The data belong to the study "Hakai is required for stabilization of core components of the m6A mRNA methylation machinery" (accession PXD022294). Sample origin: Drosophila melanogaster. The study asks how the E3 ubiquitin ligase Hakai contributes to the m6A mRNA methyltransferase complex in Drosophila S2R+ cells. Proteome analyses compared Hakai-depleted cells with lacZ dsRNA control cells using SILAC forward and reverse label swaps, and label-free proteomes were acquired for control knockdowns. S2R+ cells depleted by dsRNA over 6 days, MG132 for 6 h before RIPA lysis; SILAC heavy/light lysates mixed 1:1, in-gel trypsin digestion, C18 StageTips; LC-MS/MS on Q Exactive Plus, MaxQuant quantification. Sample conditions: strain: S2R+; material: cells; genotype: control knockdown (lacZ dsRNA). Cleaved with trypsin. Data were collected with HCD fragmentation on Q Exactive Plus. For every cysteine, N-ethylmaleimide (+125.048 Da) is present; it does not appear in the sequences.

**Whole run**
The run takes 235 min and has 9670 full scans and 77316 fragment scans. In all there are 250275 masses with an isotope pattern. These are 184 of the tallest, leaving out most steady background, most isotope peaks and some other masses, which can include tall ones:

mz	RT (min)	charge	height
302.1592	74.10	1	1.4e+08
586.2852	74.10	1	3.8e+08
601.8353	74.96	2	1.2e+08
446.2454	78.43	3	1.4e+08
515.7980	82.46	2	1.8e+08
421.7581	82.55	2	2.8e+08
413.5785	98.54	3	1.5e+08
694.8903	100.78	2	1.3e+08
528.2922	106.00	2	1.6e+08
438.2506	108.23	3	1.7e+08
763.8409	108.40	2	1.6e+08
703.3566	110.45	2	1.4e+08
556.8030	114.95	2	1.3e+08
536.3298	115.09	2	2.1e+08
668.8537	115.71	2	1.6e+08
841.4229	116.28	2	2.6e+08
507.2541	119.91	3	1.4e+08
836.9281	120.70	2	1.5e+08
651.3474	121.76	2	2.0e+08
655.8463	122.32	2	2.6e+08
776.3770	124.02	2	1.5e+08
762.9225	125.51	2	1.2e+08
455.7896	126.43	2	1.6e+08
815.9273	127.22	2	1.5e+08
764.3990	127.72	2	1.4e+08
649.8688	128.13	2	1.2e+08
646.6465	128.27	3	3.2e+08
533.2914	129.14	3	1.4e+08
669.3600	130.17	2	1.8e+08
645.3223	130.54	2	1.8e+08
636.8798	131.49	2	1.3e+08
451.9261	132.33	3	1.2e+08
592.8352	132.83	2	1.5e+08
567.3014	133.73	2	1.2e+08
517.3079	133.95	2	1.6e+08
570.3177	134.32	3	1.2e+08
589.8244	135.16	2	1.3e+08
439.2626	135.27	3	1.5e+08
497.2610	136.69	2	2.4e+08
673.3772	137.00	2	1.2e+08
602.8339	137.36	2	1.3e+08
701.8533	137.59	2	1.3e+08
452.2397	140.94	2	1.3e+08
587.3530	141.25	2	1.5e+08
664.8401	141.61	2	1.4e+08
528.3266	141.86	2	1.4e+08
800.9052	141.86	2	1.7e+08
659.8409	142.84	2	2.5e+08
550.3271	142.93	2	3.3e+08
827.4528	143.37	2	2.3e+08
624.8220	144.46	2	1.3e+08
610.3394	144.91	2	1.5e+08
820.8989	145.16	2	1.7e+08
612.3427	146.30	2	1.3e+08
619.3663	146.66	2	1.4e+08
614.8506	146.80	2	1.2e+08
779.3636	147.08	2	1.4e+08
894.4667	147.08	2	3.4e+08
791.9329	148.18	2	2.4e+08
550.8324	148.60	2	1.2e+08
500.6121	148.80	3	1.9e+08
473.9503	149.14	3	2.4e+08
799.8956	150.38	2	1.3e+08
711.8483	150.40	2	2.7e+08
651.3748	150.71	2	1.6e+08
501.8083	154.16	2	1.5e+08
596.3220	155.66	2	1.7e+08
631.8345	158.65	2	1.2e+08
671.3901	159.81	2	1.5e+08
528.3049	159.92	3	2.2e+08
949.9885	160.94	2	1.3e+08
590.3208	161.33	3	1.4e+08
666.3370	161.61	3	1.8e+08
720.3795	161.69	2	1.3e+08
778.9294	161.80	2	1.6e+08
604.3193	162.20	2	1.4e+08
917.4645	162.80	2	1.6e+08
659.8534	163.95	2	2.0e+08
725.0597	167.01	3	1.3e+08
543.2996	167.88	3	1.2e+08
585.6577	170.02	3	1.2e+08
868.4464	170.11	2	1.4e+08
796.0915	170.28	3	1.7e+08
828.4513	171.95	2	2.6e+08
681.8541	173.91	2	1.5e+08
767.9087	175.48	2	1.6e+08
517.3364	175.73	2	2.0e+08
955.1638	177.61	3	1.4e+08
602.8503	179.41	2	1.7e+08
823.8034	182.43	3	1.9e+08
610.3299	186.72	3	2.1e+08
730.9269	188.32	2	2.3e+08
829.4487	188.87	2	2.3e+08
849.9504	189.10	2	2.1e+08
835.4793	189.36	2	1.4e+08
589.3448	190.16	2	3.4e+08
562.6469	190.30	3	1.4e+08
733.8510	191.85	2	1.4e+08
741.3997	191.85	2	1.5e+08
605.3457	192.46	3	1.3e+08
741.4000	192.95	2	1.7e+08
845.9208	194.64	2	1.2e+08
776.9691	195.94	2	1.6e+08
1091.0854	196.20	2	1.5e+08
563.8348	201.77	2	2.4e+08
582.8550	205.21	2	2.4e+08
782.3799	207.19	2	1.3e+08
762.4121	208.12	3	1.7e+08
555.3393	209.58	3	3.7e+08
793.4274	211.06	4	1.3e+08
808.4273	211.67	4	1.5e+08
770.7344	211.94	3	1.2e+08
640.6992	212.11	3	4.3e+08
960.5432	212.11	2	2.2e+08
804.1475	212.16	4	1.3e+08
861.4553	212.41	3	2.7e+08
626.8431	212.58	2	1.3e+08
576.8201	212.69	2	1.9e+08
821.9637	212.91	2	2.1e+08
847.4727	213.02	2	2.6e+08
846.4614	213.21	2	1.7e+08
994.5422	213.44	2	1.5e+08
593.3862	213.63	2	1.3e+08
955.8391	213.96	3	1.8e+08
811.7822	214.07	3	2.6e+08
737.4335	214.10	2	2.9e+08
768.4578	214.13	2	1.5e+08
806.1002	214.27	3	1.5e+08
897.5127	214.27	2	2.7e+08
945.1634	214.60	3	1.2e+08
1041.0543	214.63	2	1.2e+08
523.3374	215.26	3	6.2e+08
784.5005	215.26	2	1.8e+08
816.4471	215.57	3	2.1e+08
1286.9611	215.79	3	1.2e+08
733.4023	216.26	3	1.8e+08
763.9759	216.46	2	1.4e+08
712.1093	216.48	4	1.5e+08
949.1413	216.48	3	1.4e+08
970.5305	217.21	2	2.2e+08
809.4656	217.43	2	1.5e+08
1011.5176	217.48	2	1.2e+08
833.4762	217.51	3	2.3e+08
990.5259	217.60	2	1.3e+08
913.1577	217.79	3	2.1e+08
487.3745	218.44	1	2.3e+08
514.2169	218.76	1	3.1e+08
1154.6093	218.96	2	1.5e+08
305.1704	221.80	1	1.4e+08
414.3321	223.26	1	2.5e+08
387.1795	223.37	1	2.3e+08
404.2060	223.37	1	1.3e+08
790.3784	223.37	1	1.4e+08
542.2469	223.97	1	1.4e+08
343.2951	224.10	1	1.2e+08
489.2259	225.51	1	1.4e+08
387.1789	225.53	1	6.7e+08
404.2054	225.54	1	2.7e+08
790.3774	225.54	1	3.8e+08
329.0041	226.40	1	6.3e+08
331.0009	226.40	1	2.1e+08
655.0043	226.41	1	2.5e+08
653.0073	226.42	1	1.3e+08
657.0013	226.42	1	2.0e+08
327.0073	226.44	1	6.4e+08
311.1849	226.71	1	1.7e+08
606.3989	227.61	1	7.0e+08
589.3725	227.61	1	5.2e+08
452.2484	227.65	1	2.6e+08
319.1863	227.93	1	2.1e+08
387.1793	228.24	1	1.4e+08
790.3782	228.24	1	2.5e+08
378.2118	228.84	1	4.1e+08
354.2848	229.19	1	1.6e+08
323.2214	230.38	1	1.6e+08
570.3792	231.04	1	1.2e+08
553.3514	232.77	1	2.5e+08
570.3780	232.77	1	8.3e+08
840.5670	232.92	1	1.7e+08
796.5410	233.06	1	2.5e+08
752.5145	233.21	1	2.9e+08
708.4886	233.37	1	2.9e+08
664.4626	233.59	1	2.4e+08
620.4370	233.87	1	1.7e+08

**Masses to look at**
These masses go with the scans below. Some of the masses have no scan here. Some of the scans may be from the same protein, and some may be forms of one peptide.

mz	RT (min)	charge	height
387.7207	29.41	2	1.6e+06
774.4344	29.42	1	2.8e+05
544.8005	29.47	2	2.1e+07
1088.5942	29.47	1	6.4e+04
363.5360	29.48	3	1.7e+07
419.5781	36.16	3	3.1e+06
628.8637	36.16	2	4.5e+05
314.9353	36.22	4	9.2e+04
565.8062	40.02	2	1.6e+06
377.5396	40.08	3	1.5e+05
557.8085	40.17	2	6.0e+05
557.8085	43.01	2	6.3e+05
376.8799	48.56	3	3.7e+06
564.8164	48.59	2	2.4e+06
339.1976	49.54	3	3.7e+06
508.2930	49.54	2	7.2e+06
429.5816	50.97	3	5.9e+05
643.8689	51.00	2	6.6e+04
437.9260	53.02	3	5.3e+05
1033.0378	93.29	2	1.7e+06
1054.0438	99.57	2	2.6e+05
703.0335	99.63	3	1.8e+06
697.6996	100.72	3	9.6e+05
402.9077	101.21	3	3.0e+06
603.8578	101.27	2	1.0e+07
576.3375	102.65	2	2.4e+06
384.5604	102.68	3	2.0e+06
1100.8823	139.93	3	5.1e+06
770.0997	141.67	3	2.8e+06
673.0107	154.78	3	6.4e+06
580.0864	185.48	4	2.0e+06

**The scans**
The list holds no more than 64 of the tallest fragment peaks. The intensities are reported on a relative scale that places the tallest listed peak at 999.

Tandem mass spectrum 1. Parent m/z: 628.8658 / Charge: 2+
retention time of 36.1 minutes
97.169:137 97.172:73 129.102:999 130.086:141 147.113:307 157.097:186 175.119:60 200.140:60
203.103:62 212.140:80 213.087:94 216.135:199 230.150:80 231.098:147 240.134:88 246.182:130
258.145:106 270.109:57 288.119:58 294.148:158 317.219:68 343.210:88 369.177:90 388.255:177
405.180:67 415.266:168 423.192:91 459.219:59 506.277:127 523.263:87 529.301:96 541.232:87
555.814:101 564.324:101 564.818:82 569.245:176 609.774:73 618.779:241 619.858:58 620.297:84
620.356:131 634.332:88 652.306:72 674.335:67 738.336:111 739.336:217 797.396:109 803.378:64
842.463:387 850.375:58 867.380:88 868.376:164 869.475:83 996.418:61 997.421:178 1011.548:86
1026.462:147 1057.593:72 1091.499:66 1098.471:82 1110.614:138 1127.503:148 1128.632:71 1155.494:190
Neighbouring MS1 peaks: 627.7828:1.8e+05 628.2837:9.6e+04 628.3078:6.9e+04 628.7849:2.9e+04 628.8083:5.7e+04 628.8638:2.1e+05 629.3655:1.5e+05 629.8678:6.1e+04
Assigned peaks:
  147.113 y1+ +K
  246.182 y2+ +V
  317.219 y3+ +A
  388.255 y4+ +A
  842.463 y8+
  1057.593 y10+ +SK
  529.301 y10++
  1128.632 y11+ +A
  564.818 y11++
  200.140 b2+ +KA
  415.266 b4+ +SK
  869.475 b8+
  1011.548 b10+ +AA
  506.277 b10++
  1110.614 b11+ +V
  555.814 b11++
  129.102 y1-H2O+
  130.086 y1-NH3+
  619.858 parent-H2O++
  620.356 parent-NH3++
First choice: KASKPEIDAAVK (firm)
Protein: Bifunctional glutamate/proline--tRNA ligase (GluProRS, P28668)
Probably co-isolated: VGTEESEVEM[+15.9949]K/2 at m/z 627.28, with b2+ 157.097, b3+ 258.145, y2+ 294.148, y3+ 423.192, y6+ 738.336, y7+ 867.380, y8+ 996.418

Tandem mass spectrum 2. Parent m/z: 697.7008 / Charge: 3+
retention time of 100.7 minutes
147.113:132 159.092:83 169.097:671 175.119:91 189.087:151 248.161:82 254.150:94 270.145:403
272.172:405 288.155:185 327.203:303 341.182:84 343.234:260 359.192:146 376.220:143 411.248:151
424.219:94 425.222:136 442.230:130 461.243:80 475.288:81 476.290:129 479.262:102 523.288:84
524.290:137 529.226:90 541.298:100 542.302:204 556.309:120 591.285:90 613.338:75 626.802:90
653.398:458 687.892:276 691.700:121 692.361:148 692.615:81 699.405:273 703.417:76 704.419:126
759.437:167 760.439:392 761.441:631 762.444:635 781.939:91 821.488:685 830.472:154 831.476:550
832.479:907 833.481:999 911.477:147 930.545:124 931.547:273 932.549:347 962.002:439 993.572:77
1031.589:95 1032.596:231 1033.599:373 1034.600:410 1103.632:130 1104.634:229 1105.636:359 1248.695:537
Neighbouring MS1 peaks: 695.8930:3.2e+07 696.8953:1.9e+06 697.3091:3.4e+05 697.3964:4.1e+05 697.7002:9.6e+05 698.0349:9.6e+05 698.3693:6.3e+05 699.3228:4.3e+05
Assigned peaks:
  147.113 y1+ +K
  343.234 y3+ +PV
  653.398 y7+
  327.203 y7++
  821.488 y9+ +PA
  411.248 y9++
  993.572 y11+ +TA
  1248.695 y14+ +PGT
  781.939 y16++ +WK
  911.477 y19++ +GSD
  962.002 y20++ +T
  169.097 b2+ +[+26.0157]-AA
  270.145 b3+ +T
  529.226 b6+ +GSD
  591.285 b12-H2O++
  626.802 b13-H2O++
  691.700 parent-H2O+++
  341.182 int. TAPA
  479.262 int. PAPAAA
  159.092 Imm-W
First choice: [+26.0157]-AATGSDWKPGTTAPAPAAAPVK (tentative)
Protein: Bifunctional glutamate/proline--tRNA ligase (GluProRS, P28668), if the peptide is right

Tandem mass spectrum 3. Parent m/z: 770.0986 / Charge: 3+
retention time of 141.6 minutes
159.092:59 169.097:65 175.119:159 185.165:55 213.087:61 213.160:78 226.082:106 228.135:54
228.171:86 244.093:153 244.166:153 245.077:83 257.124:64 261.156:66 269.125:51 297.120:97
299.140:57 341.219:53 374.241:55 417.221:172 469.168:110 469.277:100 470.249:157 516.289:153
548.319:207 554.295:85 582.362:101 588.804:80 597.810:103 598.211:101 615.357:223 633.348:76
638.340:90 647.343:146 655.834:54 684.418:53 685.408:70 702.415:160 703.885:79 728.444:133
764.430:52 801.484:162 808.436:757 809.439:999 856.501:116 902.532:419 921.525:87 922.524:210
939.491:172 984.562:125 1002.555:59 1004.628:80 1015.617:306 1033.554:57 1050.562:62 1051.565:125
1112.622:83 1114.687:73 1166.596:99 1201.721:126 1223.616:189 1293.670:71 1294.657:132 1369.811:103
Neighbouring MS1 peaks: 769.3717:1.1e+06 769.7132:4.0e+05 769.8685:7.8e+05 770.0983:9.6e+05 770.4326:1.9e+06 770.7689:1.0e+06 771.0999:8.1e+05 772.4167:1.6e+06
Assigned peaks:
  261.156 y2+ +NK
  374.241 y3+ +L
  244.166 y4++ +L
  702.415 y6+ +NT
  801.484 y7+ +V
  902.532 y8+ +T
  1015.617 y9+ +L
  1114.687 y10+ +V
  1201.721 y11+ +S
  1369.811 y13+ +PA
  685.408 y13++
  228.171 b2+ +VK
  939.491 b8+
  470.249 b8++
  554.295 b10++ +PA
  597.810 b11++ +S
  1293.670 b12+ +V
  647.343 b12++
  703.885 b13++ +L
  588.804 b11-H2O++
  638.340 b12-H2O++
  764.430 parent-NH3+++
  341.219 int. LLN
First choice: VKQEKNPDPASVLTVNTLLNK (firm)
Protein: Bifunctional glutamate/proline--tRNA ligase (GluProRS, P28668)
Probably co-isolated: ENAGDELPYPYLR/2 at m/z 768.87, with y1+ 175.119, b2+ 244.093, y4+ 548.319, y6+ 808.436, y7+ 921.525, y8+ 1050.562

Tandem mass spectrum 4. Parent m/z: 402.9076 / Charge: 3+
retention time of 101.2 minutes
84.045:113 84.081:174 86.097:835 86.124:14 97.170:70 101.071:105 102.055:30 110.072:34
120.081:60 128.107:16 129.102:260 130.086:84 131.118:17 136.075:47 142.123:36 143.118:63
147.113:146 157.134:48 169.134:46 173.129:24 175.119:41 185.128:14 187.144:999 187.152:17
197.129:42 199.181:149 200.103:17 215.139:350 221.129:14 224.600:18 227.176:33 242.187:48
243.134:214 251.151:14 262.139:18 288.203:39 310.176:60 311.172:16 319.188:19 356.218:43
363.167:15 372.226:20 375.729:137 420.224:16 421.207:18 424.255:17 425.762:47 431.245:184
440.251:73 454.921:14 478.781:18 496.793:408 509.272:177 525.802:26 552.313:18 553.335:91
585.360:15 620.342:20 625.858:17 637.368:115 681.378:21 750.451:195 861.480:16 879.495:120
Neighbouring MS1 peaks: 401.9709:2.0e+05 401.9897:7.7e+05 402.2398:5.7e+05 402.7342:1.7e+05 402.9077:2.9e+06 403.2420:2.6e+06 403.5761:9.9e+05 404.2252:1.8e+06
Assigned peaks:
  147.113 y1+ +K
  310.176 y2+ +Y
  509.272 y4+ +AQ
  637.368 y5+ +K
  319.188 y5++
  750.451 y6+ +L
  375.729 y6++
  879.495 y7+ +E
  440.251 y7++
  496.793 y8++ +L
  553.335 y9++ +L
  215.139 b2+ +TL
  129.102 y1-H2O+
  130.086 y1-NH3+
  420.224 y3-H2O+
  421.207 y3-NH3+
  620.342 y5-NH3+
  861.480 y7-H2O+
  431.245 y7-H2O++
  197.129 b2-H2O+
  187.144 a2+
  199.181 int. LL-CO
  200.103 int. AQ
  227.176 int. LL
  242.187 int. LK
  243.134 int. LE
  356.218 int. LLE
  363.167 int. AQY
  84.045 Imm-E-H2O
  84.081 Imm-K-NH3
  86.097 Imm-L/I
  101.071 Imm-Q
  102.055 Imm-E
  136.075 Imm-Y
First choice: TLLELKAQYK (firm)
Protein: Bifunctional glutamate/proline--tRNA ligase (GluProRS, P28668)

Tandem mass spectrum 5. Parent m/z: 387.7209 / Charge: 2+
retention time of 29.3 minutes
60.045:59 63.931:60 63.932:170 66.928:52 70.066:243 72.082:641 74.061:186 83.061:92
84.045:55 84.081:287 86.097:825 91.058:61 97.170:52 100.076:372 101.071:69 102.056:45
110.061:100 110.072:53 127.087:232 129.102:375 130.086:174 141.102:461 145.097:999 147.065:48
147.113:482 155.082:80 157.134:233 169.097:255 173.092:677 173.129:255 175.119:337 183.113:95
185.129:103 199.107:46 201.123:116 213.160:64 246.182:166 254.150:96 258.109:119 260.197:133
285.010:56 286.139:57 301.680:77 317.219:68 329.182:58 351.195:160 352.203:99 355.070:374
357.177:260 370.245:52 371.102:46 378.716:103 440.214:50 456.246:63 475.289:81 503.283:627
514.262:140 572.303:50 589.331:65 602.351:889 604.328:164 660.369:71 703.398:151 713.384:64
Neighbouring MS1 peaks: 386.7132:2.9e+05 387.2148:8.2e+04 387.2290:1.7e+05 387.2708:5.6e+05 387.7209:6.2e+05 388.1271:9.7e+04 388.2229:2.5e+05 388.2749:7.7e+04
Assigned peaks:
  147.113 y1+ +K
  246.182 y2+ +V
  317.219 y3+ +A
  503.283 y5+ +DA
  602.351 y6+ +V
  301.680 y6++
  703.398 y7+ +T
  352.203 y7++
  173.092 b2+ +AT
  129.102 y1-H2O+
  130.086 y1-NH3+
  370.245 y4-H2O+
  155.082 b2-H2O+
  254.150 b3-H2O+
  440.214 b5-H2O+
  145.097 a2+
  378.716 parent-H2O++
  173.129 int. TV-CO
  183.113 int. TV-H2O
  201.123 int. TV
  258.109 int. DAA
  286.139 int. VDA
  357.177 int. VDAA
  72.082 Imm-V
  74.061 Imm-T
  84.081 Imm-K-NH3
First choice: ATVDAAVK (firm)
Protein: Bifunctional glutamate/proline--tRNA ligase (GluProRS, P28668)

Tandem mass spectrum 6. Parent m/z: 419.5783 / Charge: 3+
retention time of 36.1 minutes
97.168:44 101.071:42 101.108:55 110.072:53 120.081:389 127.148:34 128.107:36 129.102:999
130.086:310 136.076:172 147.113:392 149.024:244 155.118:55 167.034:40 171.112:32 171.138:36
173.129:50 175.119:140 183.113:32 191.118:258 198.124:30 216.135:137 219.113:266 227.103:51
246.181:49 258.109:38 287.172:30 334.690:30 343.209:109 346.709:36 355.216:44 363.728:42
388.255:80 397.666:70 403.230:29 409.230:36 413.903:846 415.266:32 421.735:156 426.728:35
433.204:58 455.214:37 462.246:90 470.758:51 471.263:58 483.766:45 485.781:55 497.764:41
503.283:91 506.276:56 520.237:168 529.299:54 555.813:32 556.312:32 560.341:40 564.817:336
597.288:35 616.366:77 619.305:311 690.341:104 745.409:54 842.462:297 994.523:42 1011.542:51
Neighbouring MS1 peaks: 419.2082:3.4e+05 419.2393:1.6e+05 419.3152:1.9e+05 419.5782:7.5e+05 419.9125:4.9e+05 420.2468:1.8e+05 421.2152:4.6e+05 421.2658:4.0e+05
Same neutral mass as scan 1, at another charge and at about the same time. The peaks in common include scan 1's b10++, b11++, y1+, y2+, y4+, y8+, y10++ and y11++.
Assigned peaks:
  147.113 y1+ +K
  246.181 y2+ +V
  388.255 y4+ +AA
  503.283 y5+ +D
  616.366 y6+ +I
  745.409 y7+ +E
  842.462 y8+ +P
  421.735 y8++
  485.781 y9++ +K
  529.299 y10++ +S
  564.817 y11++ +A
  287.172 b3+ +KAS
  415.266 b4+ +K
  470.758 b9++
  1011.542 b10+ +A
  506.276 b10++
  555.813 b11++ +V
  129.102 y1-H2O+
  130.086 y1-NH3+
  183.113 b2-NH3+
  426.728 b8-NH3++
  462.246 b9-NH3++
  994.523 b10-NH3+
  497.764 b10-NH3++
  101.108 a1+
  413.903 parent-NH3+++
  171.112 int. AV
  198.124 int. SK-H2O
  216.135 int. SK
  227.103 int. PE
  258.109 int. DAA
  455.214 int. PEID
  597.288 int. PEIDAA
  471.263 b9++ isotope
  556.312 b11++ isotope
First choice: KASKPEIDAAVK (firm)
Protein: Bifunctional glutamate/proline--tRNA ligase (GluProRS, P28668)

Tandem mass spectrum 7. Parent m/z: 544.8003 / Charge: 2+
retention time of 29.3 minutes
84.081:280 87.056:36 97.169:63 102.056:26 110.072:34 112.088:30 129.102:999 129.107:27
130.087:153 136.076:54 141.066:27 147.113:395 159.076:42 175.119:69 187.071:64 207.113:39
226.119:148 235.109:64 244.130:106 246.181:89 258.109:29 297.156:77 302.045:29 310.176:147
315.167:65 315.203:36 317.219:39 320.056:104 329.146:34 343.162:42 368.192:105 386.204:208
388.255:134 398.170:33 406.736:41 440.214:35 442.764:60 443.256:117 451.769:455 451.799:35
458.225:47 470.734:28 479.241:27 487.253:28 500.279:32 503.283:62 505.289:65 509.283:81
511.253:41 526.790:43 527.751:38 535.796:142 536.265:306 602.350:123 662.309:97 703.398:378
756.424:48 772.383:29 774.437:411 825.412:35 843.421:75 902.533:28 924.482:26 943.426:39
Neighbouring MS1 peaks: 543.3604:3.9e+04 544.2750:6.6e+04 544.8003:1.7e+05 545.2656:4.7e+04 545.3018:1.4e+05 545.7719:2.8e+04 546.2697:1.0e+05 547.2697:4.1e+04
Compared with scan 5, the neutral mass is about 314.16 Da heavier. Recurring here: that scan's y1+, y2+, y3+, y5+, y6+ and y7+. Moved by the same mass, divided by the ion's charge: that scan's b2+ to 487.253 (b5+ here), y7++ to 509.283 (y10++ here).
Assigned peaks:
  147.113 y1+ +K
  246.181 y2+ +V
  317.219 y3+ +A
  388.255 y4+ +A
  503.283 y5+ +D
  602.350 y6+ +V
  703.398 y7+ +T
  774.437 y8+ +A
  902.533 y9+ +K
  451.769 y9++
  509.283 y10++ +D
  187.071 b2+ +AD
  315.167 b3+ +K
  386.204 b4+ +A
  487.253 b5+ +T
  244.130 b5++
  772.383 b8+ +VDA
  843.421 b9+ +A
  129.102 y1-H2O+
  130.087 y1-NH3+
  756.424 y8-H2O+
  442.764 y9-H2O++
  443.256 y9-NH3++
  500.279 y10-H2O++
  297.156 b3-H2O+
  368.192 b4-H2O+
  825.412 b9-H2O+
  924.482 b10-H2O+
  159.076 a2+
  535.796 parent-H2O++
  258.109 int. DAA
  84.081 Imm-K-NH3
First choice: ADKATVDAAVK (firm)
Protein: Bifunctional glutamate/proline--tRNA ligase (GluProRS, P28668)

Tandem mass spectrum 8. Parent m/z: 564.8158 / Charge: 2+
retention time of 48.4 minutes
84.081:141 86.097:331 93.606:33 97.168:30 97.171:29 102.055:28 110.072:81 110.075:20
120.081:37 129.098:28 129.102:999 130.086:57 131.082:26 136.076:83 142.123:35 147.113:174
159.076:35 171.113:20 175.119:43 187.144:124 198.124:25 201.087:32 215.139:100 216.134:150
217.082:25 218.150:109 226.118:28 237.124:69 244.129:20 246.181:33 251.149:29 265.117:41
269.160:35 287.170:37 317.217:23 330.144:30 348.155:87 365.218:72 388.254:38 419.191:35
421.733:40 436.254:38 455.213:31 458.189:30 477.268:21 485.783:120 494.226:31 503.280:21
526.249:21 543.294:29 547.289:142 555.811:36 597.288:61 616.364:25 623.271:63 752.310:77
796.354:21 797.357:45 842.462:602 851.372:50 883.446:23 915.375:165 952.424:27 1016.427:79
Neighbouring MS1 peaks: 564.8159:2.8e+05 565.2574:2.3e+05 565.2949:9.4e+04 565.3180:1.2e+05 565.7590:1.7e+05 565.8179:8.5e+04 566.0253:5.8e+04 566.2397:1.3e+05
Compared with scan 6, this peptide measures about 128.10 Da lighter. Shared peaks include scan 6's y1+, y2+, y4+, y5+, y6+, y8+, y8++ and y9++. Moved by the same mass: scan 6's b3+ to 159.076 (b2+ here), b4+ to 287.170 (b3+ here), b10+ to 883.446 (b9+ here).
Assigned peaks:
  147.113 y1+ +K
  246.181 y2+ +V
  317.217 y3+ +A
  388.254 y4+ +A
  503.280 y5+ +D
  616.364 y6+ +I
  842.462 y8+ +PE
  421.733 y8++
  485.783 y9++ +K
  159.076 b2+ +AS
  287.170 b3+ +K
  883.446 b9+
  129.102 y1-H2O+
  130.086 y1-NH3+
  477.268 y9-NH3++
  269.160 b3-H2O+
  131.082 a2+
  555.811 parent-H2O++
  455.213 int. PEID
  526.249 int. PEIDA
  597.288 int. PEIDAA
  84.081 Imm-K-NH3
  86.097 Imm-L/I
  102.055 Imm-E
First choice: ASKPEIDAAVK (firm)
Protein: Bifunctional glutamate/proline--tRNA ligase (GluProRS, P28668)

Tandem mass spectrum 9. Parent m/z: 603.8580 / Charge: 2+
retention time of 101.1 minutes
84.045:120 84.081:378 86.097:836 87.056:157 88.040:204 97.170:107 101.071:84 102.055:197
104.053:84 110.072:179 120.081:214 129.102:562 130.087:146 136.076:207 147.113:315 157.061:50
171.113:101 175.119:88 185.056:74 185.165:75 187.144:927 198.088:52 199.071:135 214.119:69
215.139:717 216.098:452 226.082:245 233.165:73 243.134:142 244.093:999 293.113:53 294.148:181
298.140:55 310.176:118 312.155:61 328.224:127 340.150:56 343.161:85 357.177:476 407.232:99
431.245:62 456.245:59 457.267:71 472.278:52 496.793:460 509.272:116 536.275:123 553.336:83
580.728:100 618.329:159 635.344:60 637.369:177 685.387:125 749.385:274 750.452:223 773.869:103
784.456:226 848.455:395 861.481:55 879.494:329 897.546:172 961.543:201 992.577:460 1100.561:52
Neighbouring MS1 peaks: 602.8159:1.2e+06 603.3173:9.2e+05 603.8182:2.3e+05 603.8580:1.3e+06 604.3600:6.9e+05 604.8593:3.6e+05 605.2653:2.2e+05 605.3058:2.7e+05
Same neutral mass as scan 4, in a different charge state and at about the same time. Shared peaks include scan 4's y1+, y2+, y4+, y5+, y6+, y7+, y8++ and y9++.
Assigned peaks:
  147.113 y1+ +K
  310.176 y2+ +Y
  509.272 y4+ +AQ
  637.369 y5+ +K
  750.452 y6+ +L
  879.494 y7+ +E
  992.577 y8+ +L
  496.793 y8++
  553.336 y9++ +L
  215.139 b2+ +TL
  328.224 b3+ +L
  457.267 b4+ +E
  897.546 b8+
  129.102 y1-H2O+
  130.087 y1-NH3+
  861.481 y7-H2O+
  431.245 y7-H2O++
  187.144 a2+
  243.134 int. LE
  84.045 Imm-E-H2O
  84.081 Imm-K-NH3
  86.097 Imm-L/I
  101.071 Imm-Q
  102.055 Imm-E
  136.076 Imm-Y
First choice: TLLELKAQYK (firm)
Protein: Bifunctional glutamate/proline--tRNA ligase (GluProRS, P28668)

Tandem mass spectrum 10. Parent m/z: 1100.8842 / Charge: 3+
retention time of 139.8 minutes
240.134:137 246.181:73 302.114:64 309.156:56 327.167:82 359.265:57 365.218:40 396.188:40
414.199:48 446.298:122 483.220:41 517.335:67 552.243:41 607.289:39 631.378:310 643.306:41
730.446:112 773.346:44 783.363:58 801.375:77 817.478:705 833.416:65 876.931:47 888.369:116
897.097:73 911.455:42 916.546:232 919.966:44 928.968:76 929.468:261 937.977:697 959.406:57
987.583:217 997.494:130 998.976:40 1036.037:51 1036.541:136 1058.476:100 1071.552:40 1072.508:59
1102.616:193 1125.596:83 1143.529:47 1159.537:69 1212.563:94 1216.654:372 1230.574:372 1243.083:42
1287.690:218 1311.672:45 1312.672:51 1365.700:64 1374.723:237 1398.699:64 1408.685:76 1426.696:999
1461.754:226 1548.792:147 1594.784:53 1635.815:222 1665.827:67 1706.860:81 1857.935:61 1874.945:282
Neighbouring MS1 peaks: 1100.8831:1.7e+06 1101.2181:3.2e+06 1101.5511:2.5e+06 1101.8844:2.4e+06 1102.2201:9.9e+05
Assigned peaks:
  246.181 y2+ +VK
  359.265 y3+ +I
  446.298 y4+ +S
  517.335 y5+ +A
  631.378 y6+ +N
  730.446 y7+ +V
  817.478 y8+ +S
  916.546 y9+ +V
  987.583 y10+ +A
  1102.616 y11+ +D
  1216.654 y12+ +N
  1287.690 y13+ +A
  1374.723 y14+ +S
  1461.754 y15+ +S
  1548.792 y16+ +S
  1635.815 y17+ +S
  1706.860 y18+ +A
  1874.945 y20+ +PA
  937.977 y20++
  1036.037 y22++ +PV
  1071.552 y23++ +A
  302.114 b2+ +DW
  1072.508 b10+
  1159.537 b11+ +S
  1230.574 b12+ +A
  1426.696 b14+ +PV
  1594.784 b16+ +PA
  1665.827 b17+ +A
  833.416 b17++
  876.931 b18++ +S
  1857.935 y20-NH3+
  928.968 y20-H2O++
  929.468 y20-NH3++
  1212.563 b12-H2O+
  1408.685 b14-H2O+
  1398.699 a14+
  240.134 int. PAA
  327.167 int. PAAS
  365.218 int. APVP
  414.199 int. PAASS
First choice: DWK[+14.0157]PGQTSASSAPVPAASSSSANDAVSVNASIVK (fair); or D[+14.0157]WKPGQTSASSAPVPAASSSSANDAVSVNASIVK (speculative)
The doubt is over which residue is modified.
Protein: Bifunctional glutamate/proline--tRNA ligase (GluProRS, P28668), if the peptide is right

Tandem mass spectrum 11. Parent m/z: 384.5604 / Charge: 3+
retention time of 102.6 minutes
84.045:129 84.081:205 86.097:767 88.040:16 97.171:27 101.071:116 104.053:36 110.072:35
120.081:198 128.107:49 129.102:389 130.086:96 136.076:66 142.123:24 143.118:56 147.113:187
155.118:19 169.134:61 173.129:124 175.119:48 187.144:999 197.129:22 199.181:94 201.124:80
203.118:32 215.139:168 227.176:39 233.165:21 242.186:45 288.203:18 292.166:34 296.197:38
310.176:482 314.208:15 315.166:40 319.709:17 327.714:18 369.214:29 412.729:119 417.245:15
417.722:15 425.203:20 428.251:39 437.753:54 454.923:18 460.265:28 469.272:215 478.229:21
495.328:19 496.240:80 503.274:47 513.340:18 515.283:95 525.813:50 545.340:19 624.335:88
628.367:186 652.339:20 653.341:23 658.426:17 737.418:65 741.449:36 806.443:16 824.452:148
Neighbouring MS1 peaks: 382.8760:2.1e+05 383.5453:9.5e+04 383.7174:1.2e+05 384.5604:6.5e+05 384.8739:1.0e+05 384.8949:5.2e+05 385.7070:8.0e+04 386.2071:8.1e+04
Assigned peaks:
  147.113 y1+ +K
  310.176 y2+ +Y
  425.203 y3+ +D
  496.240 y4+ +A
  624.335 y5+ +K
  737.418 y6+ +L
  369.214 y6++
  824.452 y7+ +S
  412.729 y7++
  469.272 y8++ +L
  525.813 y9++ +L
  215.139 b2+ +TL
  129.102 y1-H2O+
  130.086 y1-NH3+
  292.166 y2-H2O+
  478.229 y4-H2O+
  806.443 y7-H2O+
  460.265 y8-H2O++
  197.129 b2-H2O+
  187.144 a2+
  173.129 int. LS-CO
  199.181 int. LL-CO
  201.124 int. LS
  227.176 int. LL
  242.186 int. LK
  296.197 int. LLS-H2O
  314.208 int. LLS
  315.166 int. KAD
  428.251 int. LKAD
  84.081 Imm-K-NH3
  86.097 Imm-L/I
  88.040 Imm-D
  136.076 Imm-Y
First choice: TLLSLKADYK (firm)
Protein: Bifunctional glutamate/proline--tRNA ligase (GluProRS, P28668)

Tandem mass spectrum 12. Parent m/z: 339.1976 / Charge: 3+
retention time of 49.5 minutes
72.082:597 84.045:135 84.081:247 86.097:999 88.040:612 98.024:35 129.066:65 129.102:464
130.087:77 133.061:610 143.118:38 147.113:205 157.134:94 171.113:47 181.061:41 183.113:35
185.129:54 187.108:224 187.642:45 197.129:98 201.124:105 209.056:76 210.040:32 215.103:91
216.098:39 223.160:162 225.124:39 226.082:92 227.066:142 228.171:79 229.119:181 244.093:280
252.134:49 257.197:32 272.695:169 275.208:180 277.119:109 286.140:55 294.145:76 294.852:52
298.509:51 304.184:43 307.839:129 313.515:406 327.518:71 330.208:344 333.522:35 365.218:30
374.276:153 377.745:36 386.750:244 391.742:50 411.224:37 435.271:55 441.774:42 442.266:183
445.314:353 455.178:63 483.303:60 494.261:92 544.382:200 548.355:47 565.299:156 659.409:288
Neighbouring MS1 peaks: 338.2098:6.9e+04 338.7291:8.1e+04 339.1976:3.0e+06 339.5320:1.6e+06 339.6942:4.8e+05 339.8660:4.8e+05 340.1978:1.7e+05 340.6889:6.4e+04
Assigned peaks:
  147.113 y1+ +K
  275.208 y2+ +K
  374.276 y3+ +V
  187.642 y3++
  445.314 y4+ +A
  223.160 y4++
  544.382 y5+ +V
  272.695 y5++
  659.409 y6+ +D
  330.208 y6++
  386.750 y7++ +I
  244.093 b2+ +DQ
  129.102 y1-H2O+
  130.087 y1-NH3+
  257.197 y2-H2O+
  377.745 y7-H2O++
  441.774 y8-H2O++
  442.266 y8-NH3++
  226.082 b2-H2O+
  227.066 b2-NH3+
  455.178 b4-NH3+
  88.040 a1+
  216.098 a2+
  333.522 parent-NH3+++
  143.118 int. VA-CO
  171.113 int. VA
  187.108 int. DV-CO
  201.124 int. ID-CO
  215.103 int. DV
  228.171 int. VK
  229.119 int. ID
  286.140 int. DVA
  72.082 Imm-V
  84.045 Imm-Q-NH3
  84.081 Imm-K-NH3
  86.097 Imm-L/I
First choice: DQIDVAVKK (firm)
Protein: Bifunctional glutamate/proline--tRNA ligase (GluProRS, P28668)

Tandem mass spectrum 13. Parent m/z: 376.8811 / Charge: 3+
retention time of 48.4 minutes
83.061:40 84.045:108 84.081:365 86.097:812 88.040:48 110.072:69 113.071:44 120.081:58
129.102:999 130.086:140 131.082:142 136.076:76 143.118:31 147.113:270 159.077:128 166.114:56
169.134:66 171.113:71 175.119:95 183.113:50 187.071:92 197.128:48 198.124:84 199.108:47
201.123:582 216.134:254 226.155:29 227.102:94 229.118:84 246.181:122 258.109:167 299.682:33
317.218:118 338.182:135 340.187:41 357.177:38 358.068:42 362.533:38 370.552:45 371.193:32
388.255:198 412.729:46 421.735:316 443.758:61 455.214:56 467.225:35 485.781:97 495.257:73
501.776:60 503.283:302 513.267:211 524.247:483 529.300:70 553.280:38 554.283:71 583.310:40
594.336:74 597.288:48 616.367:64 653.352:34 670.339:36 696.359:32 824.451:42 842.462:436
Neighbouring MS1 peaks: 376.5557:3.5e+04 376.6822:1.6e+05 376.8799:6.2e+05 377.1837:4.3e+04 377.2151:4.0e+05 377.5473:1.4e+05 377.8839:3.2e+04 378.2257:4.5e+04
The same neutral mass as scan 8, at another charge and at about the same time. Shared peaks include that scan's y2+, y3+, y4+, y5+, y6+, y8+, y8++ and y9++.
Assigned peaks:
  147.113 y1+ +K
  246.181 y2+ +V
  317.218 y3+ +A
  388.255 y4+ +A
  503.283 y5+ +D
  616.367 y6+ +I
  842.462 y8+ +PE
  421.735 y8++
  485.781 y9++ +K
  529.300 y10++ +S
  159.077 b2+ +AS
  513.267 b5+ +KPE
  371.193 b7++ +ID
  129.102 y1-H2O+
  130.086 y1-NH3+
  299.682 y6-H2O++
  824.451 y8-H2O+
  412.729 y8-H2O++
  495.257 b5-H2O+
  131.082 a2+
  143.118 int. AV-CO
  171.113 int. AV
  187.071 int. DA
  198.124 int. SK-H2O
  199.108 int. PE-CO
  201.123 int. ID-CO
  216.134 int. SK
  226.155 int. KP
  227.102 int. PE
  229.118 int. ID
  258.109 int. DAA
  340.187 int. PEI
  357.177 int. DAAV
  455.214 int. PEID
  597.288 int. PEIDAA
  84.045 Imm-E-H2O
  84.081 Imm-K-NH3
  86.097 Imm-L/I
  88.040 Imm-D
First choice: ASKPEIDAAVK (firm)
Protein: Bifunctional glutamate/proline--tRNA ligase (GluProRS, P28668)

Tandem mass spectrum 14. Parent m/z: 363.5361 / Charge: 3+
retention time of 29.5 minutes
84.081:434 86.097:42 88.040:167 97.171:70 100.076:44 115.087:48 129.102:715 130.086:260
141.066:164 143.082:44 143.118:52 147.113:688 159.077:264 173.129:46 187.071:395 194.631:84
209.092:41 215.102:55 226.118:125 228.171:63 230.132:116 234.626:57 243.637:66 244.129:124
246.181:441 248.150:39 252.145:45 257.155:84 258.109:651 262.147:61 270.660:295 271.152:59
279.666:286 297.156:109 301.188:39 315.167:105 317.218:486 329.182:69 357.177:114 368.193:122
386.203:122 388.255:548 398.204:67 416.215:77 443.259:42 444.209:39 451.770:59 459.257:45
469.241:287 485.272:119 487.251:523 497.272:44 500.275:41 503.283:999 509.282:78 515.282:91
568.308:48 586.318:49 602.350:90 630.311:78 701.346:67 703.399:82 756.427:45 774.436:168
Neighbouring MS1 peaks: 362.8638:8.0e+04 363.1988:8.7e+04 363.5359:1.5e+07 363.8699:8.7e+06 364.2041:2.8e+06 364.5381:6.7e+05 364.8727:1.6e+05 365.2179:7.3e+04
The same neutral mass as scan 7, at another charge and at about the same time. Shared peaks include scan 7's y3+, y4+, y5+, y6+, y7+, y8+, y9++ and y10++.
Assigned peaks:
  147.113 y1+ +K
  246.181 y2+ +V
  317.218 y3+ +A
  388.255 y4+ +A
  194.631 y4++
  503.283 y5+ +D
  252.145 y5++
  602.350 y6+ +V
  703.399 y7+ +T
  774.436 y8+ +A
  451.770 y9++ +K
  509.282 y10++ +D
  187.071 b2+ +AD
  315.167 b3+ +K
  386.203 b4+ +A
  487.251 b5+ +T
  244.129 b5++
  586.318 b6+ +V
  701.346 b7+ +D
  129.102 y1-H2O+
  130.086 y1-NH3+
  228.171 y2-H2O+
  485.272 y5-H2O+
  756.427 y8-H2O+
  443.259 y9-NH3++
  500.275 y10-H2O++
  297.156 b3-H2O+
  368.193 b4-H2O+
  469.241 b5-H2O+
  568.308 b6-H2O+
  159.077 a2+
  459.257 a5+
  115.087 int. AA-CO
  143.082 int. AA
  215.102 int. VD
  258.109 int. DAA
  301.188 int. KAT
  357.177 int. VDAA
  416.215 int. DKAT
  84.081 Imm-K-NH3
  88.040 Imm-D
First choice: ADKATVDAAVK (firm)
Protein: Bifunctional glutamate/proline--tRNA ligase (GluProRS, P28668)

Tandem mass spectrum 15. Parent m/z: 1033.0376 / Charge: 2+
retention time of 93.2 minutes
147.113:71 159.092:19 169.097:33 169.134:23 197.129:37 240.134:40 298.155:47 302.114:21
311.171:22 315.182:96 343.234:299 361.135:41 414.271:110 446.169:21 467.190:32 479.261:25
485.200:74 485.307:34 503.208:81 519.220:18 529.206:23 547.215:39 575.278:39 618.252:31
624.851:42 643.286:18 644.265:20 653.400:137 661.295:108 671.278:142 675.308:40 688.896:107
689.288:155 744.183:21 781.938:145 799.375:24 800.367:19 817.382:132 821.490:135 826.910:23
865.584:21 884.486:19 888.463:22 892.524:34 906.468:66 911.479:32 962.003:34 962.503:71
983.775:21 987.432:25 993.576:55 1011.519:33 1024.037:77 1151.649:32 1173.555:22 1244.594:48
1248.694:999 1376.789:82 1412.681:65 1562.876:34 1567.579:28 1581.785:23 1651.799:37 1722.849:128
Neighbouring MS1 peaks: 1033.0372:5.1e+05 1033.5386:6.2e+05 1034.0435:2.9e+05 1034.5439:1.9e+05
Assigned peaks:
  147.113 y1+ +K
  343.234 y3+ +PV
  414.271 y4+ +A
  485.307 y5+ +A
  653.400 y7+ +PA
  821.490 y9+ +PA
  892.524 y10+ +A
  993.576 y11+ +T
  1151.649 y13+ +GT
  1248.694 y14+ +P
  624.851 y14++
  1376.789 y15+ +K
  688.896 y15++
  1562.876 y16+ +W
  781.938 y16++
  911.479 y19++ +GSD
  962.003 y20++ +T
  503.208 b6+
  689.288 b7+ +W
  817.382 b8+ +K
  1173.555 b12+
  1244.594 b13+ +A
  1412.681 b15+ +PA
  1651.799 b18+ +PAA
  1722.849 b19+ +A
  485.200 b6-H2O+
  671.278 b7-H2O+
  799.375 b8-H2O+
  661.295 a7+
  1024.037 parent-H2O++
  169.097 int. AP
  169.134 int. PV-CO
  197.129 int. PV
  240.134 int. APA
  302.114 int. DW
  311.171 int. APAA
  315.182 int. WK
  361.135 int. TGSD
  446.169 int. GSDW
  479.261 int. PAPAAA
  159.092 Imm-W
  962.503 y20++ isotope
First choice: AATGSDWKPGTTAPAPAAAPVK (firm)
Protein: Bifunctional glutamate/proline--tRNA ligase (GluProRS, P28668)

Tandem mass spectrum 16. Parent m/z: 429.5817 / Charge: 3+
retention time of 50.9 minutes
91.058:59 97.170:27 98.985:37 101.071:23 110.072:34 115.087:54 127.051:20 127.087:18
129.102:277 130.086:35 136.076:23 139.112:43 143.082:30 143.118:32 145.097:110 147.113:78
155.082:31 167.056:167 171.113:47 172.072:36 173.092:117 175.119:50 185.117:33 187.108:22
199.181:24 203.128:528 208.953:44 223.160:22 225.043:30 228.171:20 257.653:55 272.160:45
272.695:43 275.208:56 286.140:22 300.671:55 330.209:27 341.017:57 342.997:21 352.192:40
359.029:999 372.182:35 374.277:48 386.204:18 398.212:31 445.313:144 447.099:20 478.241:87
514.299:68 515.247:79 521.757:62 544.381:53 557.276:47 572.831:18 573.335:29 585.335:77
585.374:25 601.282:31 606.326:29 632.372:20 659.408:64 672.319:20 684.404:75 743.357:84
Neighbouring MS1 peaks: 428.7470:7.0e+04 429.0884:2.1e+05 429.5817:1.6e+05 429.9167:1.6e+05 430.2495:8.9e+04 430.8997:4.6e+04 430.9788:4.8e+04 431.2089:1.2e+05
Compared with scan 12, this peptide measures about 271.15 Da heavier. Recurring here: scan 12's y2+, y3+, y4+, y4++, y5+, y5++, y6+ and y6++. Shifted by that mass: scan 12's b2+ to 515.247 (b5+ here).
Assigned peaks:
  147.113 y1+ +K
  275.208 y2+ +K
  374.277 y3+ +V
  445.313 y4+ +A
  223.160 y4++
  544.381 y5+ +V
  272.695 y5++
  659.408 y6+ +D
  330.209 y6++
  572.831 y10++
  143.082 b2+ +AA
  386.204 b4+ +KD
  515.247 b5+ +Q[+0.9840]
  743.357 b7+ +ID
  372.182 b7++
  129.102 y1-H2O+
  130.086 y1-NH3+
  127.087 b3-H2O++
  115.087 a2+
First choice: AAKDQ[+0.9840]IDVAVKK (firm)
Protein: Bifunctional glutamate/proline--tRNA ligase (GluProRS, P28668)

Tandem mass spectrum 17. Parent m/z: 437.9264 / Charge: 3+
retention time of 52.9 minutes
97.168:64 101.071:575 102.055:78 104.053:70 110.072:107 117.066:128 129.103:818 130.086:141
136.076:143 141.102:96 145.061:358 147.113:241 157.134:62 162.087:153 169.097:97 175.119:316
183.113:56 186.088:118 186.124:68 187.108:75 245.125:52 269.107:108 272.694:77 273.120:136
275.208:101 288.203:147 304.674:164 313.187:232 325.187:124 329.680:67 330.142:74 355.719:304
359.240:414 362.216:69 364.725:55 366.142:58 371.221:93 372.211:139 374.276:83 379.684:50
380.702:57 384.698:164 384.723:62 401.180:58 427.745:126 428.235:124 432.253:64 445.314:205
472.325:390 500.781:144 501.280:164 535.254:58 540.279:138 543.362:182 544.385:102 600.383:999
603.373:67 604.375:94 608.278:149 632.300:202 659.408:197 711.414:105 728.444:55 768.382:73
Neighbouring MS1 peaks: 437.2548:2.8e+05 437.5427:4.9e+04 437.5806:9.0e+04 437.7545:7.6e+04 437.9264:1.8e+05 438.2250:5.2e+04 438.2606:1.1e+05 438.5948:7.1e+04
Compared with scan 16, this peptide measures about 25.03 Da heavier. Shared peaks include scan 16's y1+, y2+, y3+, y4+, y5+, y5++ and y6+. Moved by the same mass, divided by the ion's charge: scan 16's b5+ to 540.279, b7+ to 768.382, b7++ to 384.698.
Assigned peaks:
  147.113 y1+ +K
  275.208 y2+ +K
  374.276 y3+ +V
  445.314 y4+ +A
  544.385 y5+ +V
  272.694 y5++
  659.408 y6+ +D
  169.097 b2+ +[+26.0157]-AA
  540.279 b5+ +KDQ
  768.382 b7+ +ID
  384.698 b7++
  129.103 y1-H2O+
  130.086 y1-NH3+
  141.102 a2+
  432.253 parent-NH3+++
  101.071 Imm-Q
First choice: [+26.0157]-AAKDQIDVAVKK (fair)
Protein: Bifunctional glutamate/proline--tRNA ligase (GluProRS, P28668), if the peptide is right

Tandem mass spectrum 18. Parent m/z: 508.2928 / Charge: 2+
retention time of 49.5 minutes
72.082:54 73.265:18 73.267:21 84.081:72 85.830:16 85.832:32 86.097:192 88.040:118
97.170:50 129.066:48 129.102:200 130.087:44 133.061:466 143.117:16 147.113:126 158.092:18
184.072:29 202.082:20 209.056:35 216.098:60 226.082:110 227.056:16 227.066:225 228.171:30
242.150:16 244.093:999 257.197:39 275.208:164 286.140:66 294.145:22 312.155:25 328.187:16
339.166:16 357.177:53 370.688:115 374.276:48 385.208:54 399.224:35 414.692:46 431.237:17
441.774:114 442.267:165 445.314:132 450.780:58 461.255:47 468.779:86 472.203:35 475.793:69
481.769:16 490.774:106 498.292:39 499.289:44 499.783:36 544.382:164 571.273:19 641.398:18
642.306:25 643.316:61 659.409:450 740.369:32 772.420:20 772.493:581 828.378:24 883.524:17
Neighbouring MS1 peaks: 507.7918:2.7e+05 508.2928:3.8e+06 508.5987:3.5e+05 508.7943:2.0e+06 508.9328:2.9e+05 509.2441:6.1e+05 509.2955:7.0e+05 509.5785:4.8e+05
The same neutral mass as scan 12, in a different charge state and at about the same time. Shared peaks include that scan's b2+, y1+, y2+, y3+, y4+, y5+ and y6+.
Assigned peaks:
  147.113 y1+ +K
  275.208 y2+ +K
  374.276 y3+ +V
  445.314 y4+ +A
  544.382 y5+ +V
  659.409 y6+ +D
  772.493 y7+ +I
  450.780 y8++ +Q
  244.093 b2+ +DQ
  357.177 b3+ +I
  472.203 b4+ +D
  571.273 b5+ +V
  642.306 b6+ +A
  129.102 y1-H2O+
  130.087 y1-NH3+
  257.197 y2-H2O+
  641.398 y6-H2O+
  883.524 y8-NH3+
  441.774 y8-H2O++
  442.267 y8-NH3++
  226.082 b2-H2O+
  227.066 b2-NH3+
  339.166 b3-H2O+
  88.040 a1+
  216.098 a2+
  499.289 parent-H2O++
  499.783 parent-NH3++
  228.171 int. VK
  242.150 int. QI
  286.140 int. DVA
  328.187 int. IDV
  385.208 int. DVAV
  399.224 int. IDVA
  72.082 Imm-V
  84.081 Imm-K-NH3
  86.097 Imm-L/I
First choice: DQIDVAVKK (firm)
Protein: Bifunctional glutamate/proline--tRNA ligase (GluProRS, P28668)

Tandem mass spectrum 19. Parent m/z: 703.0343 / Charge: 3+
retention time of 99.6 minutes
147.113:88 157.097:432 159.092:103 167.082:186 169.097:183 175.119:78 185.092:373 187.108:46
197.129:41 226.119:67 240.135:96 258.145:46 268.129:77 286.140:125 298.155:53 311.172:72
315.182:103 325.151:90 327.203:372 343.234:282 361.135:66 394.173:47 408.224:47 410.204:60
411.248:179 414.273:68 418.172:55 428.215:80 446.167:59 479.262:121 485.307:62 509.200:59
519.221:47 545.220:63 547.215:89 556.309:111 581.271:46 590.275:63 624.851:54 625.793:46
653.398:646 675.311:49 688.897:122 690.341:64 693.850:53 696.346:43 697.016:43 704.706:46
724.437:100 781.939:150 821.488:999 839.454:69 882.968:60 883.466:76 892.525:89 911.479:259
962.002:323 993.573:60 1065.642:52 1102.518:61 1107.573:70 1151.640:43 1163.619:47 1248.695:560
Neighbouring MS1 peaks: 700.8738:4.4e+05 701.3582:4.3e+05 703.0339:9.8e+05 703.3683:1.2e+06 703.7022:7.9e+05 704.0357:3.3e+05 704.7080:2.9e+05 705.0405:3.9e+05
Compared with scan 15, this peptide measures about 42.02 Da heavier. Recurring here: scan 15's y11+, y13+, y14+, y14++, y15++, y16++, y19++ and y20++. Moved by the same mass: scan 15's b6+ to 545.220.
Assigned peaks:
  147.113 y1+ +K
  343.234 y3+ +PV
  414.273 y4+ +A
  485.307 y5+ +A
  653.398 y7+ +PA
  327.203 y7++
  724.437 y8+ +A
  821.488 y9+ +P
  411.248 y9++
  892.525 y10+ +A
  993.573 y11+ +T
  1151.640 y13+ +GT
  1248.695 y14+ +P
  624.851 y14++
  688.897 y15++ +K
  781.939 y16++ +W
  839.454 y17++ +D
  882.968 y18++ +S
  911.479 y19++ +G
  962.002 y20++ +T
  185.092 b2+ +[+42.0106]-AA
  286.140 b3+ +T
  545.220 b6+ +GSD
  167.082 b2-H2O+
  268.129 b3-H2O+
  325.151 b4-H2O+
  157.097 a2+
  258.145 a3+
  169.097 int. AP
  197.129 int. PV
  240.135 int. APA
  311.172 int. APAA
  315.182 int. WK
  361.135 int. TGSD
  408.224 int. PAPAA
  428.215 int. PGTTA
  446.167 int. GSDW
  479.262 int. PAPAAA
  159.092 Imm-W
  883.466 y18++ isotope
First choice: [+42.0106]-AATGSDWKPGTTAPAPAAAPVK (good)
Protein: Bifunctional glutamate/proline--tRNA ligase (GluProRS, P28668)

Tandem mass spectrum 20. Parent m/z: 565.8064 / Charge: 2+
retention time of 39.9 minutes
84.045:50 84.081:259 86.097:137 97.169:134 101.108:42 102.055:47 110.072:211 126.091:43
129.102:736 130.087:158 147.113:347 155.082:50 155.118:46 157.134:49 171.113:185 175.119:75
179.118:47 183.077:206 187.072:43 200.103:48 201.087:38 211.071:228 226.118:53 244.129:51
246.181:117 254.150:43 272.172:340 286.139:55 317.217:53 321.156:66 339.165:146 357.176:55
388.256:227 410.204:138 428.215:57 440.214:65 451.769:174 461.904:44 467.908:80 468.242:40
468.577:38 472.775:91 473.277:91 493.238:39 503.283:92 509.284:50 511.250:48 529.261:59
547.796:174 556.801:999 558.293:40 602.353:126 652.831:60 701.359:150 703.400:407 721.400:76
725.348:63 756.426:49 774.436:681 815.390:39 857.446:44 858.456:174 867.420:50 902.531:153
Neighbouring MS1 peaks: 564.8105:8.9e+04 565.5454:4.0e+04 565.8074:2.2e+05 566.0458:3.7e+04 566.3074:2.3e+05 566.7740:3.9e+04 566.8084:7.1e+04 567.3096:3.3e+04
Relative to scan 14, the neutral mass is about 42.01 Da heavier. Shared peaks include that scan's y3+, y4+, y5+, y6+, y7+, y8+, y9++ and y10++. Shifted by that mass: scan 14's b3+ to 357.176, b4+ to 428.215, b5+ to 529.261.
Assigned peaks:
  147.113 y1+ +K
  246.181 y2+ +V
  317.217 y3+ +A
  388.256 y4+ +A
  503.283 y5+ +D
  602.353 y6+ +V
  703.400 y7+ +T
  774.436 y8+ +A
  902.531 y9+ +K
  451.769 y9++
  509.284 y10++ +D
  357.176 b3+ +[+42.0106]-ADK
  428.215 b4+ +A
  529.261 b5+ +T
  129.102 y1-H2O+
  130.087 y1-NH3+
  756.426 y8-H2O+
  211.071 b2-H2O+
  339.165 b3-H2O+
  410.204 b4-H2O+
  511.250 b5-H2O+
  725.348 b7-H2O+
  867.420 b9-H2O+
  201.087 a2+
  556.801 parent-H2O++
  171.113 int. AV
  187.072 int. DA
  244.129 int. DK
  286.139 int. VDA
  84.081 Imm-K-NH3
  101.108 Imm-K
First choice: [+42.0106]-ADKATVDAAVK (good)
Protein: Bifunctional glutamate/proline--tRNA ligase (GluProRS, P28668)

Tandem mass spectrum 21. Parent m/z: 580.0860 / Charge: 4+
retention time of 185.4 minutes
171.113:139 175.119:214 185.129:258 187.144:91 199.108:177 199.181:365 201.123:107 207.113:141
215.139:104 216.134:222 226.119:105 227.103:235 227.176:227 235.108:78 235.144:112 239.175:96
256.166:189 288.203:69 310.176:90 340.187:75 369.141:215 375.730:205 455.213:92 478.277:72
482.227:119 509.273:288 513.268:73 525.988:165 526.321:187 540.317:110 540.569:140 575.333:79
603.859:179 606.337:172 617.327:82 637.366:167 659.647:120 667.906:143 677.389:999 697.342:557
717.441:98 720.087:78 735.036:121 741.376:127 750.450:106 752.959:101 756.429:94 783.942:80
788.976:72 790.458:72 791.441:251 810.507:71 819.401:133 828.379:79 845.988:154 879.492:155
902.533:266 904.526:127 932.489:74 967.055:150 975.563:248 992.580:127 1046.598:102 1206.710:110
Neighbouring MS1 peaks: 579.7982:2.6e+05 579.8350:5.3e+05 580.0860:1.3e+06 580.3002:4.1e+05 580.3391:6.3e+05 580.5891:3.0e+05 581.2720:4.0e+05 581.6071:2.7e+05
Assigned peaks:
  310.176 y2+ +YK
  509.273 y4+ +AQ
  637.366 y5+ +K
  750.450 y6+ +L
  375.730 y6++
  879.492 y7+ +E
  992.580 y8+ +L
  1206.710 y10+ +TL
  603.859 y10++
  667.906 y11++ +K
  717.441 y12++ +V
  752.959 y13++ +A
  525.988 y14+++ +A
  845.988 y15++ +D
  902.533 y16++ +I
  967.055 y17++ +E
  677.389 y18+++ +P
  720.087 y19+++ +K
  540.317 y19++++
  513.268 b5+
  741.376 b7+ +ID
  606.337 b12++
  783.942 b15++ +LLE
  904.526 b17++ +LK
  575.333 parent-H2O++++
  171.113 int. AV
  187.144 int. TL-CO
  199.108 int. PE-CO
  199.181 int. LL-CO
  215.139 int. TL
  216.134 int. SK
  227.103 int. PE
  227.176 int. LL
  340.187 int. PEI
  455.213 int. PEID
  526.321 y14+++ isotope
  540.569 y19++++ isotope
First choice: ASKPEIDAAVKTLLELKAQYK with an M+1 precursor (firm)
Protein: Bifunctional glutamate/proline--tRNA ligase (GluProRS, P28668)

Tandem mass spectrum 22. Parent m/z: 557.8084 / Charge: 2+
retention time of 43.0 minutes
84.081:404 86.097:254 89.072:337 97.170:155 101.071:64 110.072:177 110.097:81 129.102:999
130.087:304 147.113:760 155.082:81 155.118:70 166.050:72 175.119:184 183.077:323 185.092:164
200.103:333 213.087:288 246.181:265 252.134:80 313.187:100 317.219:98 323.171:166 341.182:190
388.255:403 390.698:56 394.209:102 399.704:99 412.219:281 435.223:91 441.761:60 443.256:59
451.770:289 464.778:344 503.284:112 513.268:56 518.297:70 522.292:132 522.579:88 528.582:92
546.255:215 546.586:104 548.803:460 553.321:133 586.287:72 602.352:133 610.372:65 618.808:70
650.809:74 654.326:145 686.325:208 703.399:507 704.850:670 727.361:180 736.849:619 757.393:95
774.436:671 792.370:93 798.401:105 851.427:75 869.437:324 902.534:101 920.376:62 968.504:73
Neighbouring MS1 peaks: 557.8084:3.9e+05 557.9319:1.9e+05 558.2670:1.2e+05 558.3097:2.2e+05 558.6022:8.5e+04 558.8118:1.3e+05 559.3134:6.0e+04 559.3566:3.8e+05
Relative to scan 14, the neutral mass is about 26.02 Da heavier. Recurring here: that scan's y2+, y3+, y4+, y5+, y6+, y7+, y8+ and y9++. Moved by the same mass: that scan's b2+ to 213.087, b3+ to 341.182, b4+ to 412.219, b5+ to 513.268, b7+ to 727.361.
Assigned peaks:
  147.113 y1+ +K
  246.181 y2+ +V
  317.219 y3+ +A
  388.255 y4+ +A
  503.284 y5+ +D
  602.352 y6+ +V
  703.399 y7+ +T
  774.436 y8+ +A
  902.534 y9+ +K
  451.770 y9++
  213.087 b2+ +[+26.0157]-AD
  341.182 b3+ +K
  412.219 b4+ +A
  513.268 b5+ +T
  727.361 b7+ +VD
  798.401 b8+ +A
  399.704 b8++
  869.437 b9+ +A
  435.223 b9++
  968.504 b10+ +V
  129.102 y1-H2O+
  130.087 y1-NH3+
  443.256 y9-NH3++
  323.171 b3-H2O+
  394.209 b4-H2O+
  390.698 b8-H2O++
  851.427 b9-H2O+
  185.092 a2+
  313.187 a3+
  548.803 parent-H2O++
  84.081 Imm-K-NH3
First choice: [+26.0157]-ADKATVDAAVK (tentative)
Protein: Bifunctional glutamate/proline--tRNA ligase (GluProRS, P28668), if the peptide is right

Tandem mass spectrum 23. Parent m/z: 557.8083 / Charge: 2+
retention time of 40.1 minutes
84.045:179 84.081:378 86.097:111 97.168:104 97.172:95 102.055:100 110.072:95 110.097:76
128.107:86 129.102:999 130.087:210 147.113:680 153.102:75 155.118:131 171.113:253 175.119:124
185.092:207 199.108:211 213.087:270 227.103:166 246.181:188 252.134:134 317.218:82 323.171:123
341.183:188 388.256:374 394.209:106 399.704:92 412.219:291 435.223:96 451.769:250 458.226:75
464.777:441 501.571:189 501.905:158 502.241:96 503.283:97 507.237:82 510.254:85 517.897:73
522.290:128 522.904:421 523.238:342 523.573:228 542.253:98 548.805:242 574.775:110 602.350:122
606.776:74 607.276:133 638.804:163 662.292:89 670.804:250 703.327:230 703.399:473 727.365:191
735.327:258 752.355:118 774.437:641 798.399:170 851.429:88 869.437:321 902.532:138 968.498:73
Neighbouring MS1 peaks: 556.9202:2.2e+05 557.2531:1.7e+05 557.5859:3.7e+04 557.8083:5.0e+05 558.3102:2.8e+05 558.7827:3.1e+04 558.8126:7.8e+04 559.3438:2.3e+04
Assigned peaks:
  147.113 y1+ +K
  246.181 y2+ +V
  317.218 y3+ +A
  388.256 y4+ +A
  503.283 y5+ +D
  602.350 y6+ +V
  703.399 y7+ +T
  774.437 y8+ +A
  902.532 y9+ +K
  451.769 y9++
  213.087 b2+ +[+26.0157]-AD
  341.183 b3+ +K
  412.219 b4+ +A
  727.365 b7+ +TVD
  798.399 b8+ +A
  399.704 b8++
  869.437 b9+ +A
  435.223 b9++
  968.498 b10+ +V
  129.102 y1-H2O+
  130.087 y1-NH3+
  323.171 b3-H2O+
  394.209 b4-H2O+
  851.429 b9-H2O+
  185.092 a2+
  548.805 parent-H2O++
  171.113 int. AV
  84.081 Imm-K-NH3
First choice: [+26.0157]-ADKATVDAAVK (tentative)
Protein: Bifunctional glutamate/proline--tRNA ligase (GluProRS, P28668), if the peptide is right

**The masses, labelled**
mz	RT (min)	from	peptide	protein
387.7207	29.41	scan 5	ATVDAAVK	GluProRS
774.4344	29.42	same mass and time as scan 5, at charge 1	ATVDAAVK	GluProRS
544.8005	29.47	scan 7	ADKATVDAAVK	GluProRS
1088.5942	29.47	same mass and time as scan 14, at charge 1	ADKATVDAAVK	GluProRS
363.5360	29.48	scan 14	ADKATVDAAVK	GluProRS
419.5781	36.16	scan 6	KASKPEIDAAVK	GluProRS
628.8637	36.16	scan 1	KASKPEIDAAVK	GluProRS
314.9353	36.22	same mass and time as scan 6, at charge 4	KASKPEIDAAVK	GluProRS
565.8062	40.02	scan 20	[+42.0106]-ADKATVDAAVK	GluProRS
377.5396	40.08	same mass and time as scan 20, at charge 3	[+42.0106]-ADKATVDAAVK	GluProRS
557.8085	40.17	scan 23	[+26.0157]-ADKATVDAAVK (only a guess)	GluProRS, if the peptide is right
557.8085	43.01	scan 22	[+26.0157]-ADKATVDAAVK (uncertain)	GluProRS, if the peptide is right
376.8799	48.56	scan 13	ASKPEIDAAVK	GluProRS
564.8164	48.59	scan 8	ASKPEIDAAVK	GluProRS
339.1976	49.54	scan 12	DQIDVAVKK	GluProRS
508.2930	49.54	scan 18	DQIDVAVKK	GluProRS
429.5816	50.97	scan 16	AAKDQ[+0.9840]IDVAVKK	GluProRS
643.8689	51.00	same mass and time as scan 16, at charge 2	AAKDQ[+0.9840]IDVAVKK	GluProRS
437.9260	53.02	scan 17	[+26.0157]-AAKDQIDVAVKK (uncertain)	GluProRS, if the peptide is right
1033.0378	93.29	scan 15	AATGSDWKPGTTAPAPAAAPVK	GluProRS
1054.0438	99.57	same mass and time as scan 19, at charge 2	[+42.0106]-AATGSDWKPGTTAPAPAAAPVK	GluProRS
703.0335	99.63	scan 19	[+42.0106]-AATGSDWKPGTTAPAPAAAPVK	GluProRS
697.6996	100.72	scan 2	[+26.0157]-AATGSDWKPGTTAPAPAAAPVK (only a guess)	GluProRS, if the peptide is right
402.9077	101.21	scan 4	TLLELKAQYK	GluProRS
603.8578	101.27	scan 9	TLLELKAQYK	GluProRS
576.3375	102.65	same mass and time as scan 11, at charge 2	TLLSLKADYK	GluProRS
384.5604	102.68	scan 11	TLLSLKADYK	GluProRS
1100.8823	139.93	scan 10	DWK[+14.0157]PGQTSASSAPVPAASSSSANDAVSVNASIVK (uncertain)	GluProRS, if the peptide is right
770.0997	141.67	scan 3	VKQEKNPDPASVLTVNTLLNK	GluProRS
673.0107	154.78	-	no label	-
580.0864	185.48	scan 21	ASKPEIDAAVKTLLELKAQYK with an M+1 precursor	GluProRS

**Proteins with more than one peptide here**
- Scans 1, 3, 4, 5, 6, 7, 8, 9, 11, 12, 13, 14, 15, 16, 18, 19, 20 and 21: 11 peptides of Bifunctional glutamate/proline--tRNA ligase (GluProRS, P28668). These scans cover residues 767-778, 838-859 and 913-976 of its 1714 residues. Scans 2, 10, 17, 22 and 23 may belong here too.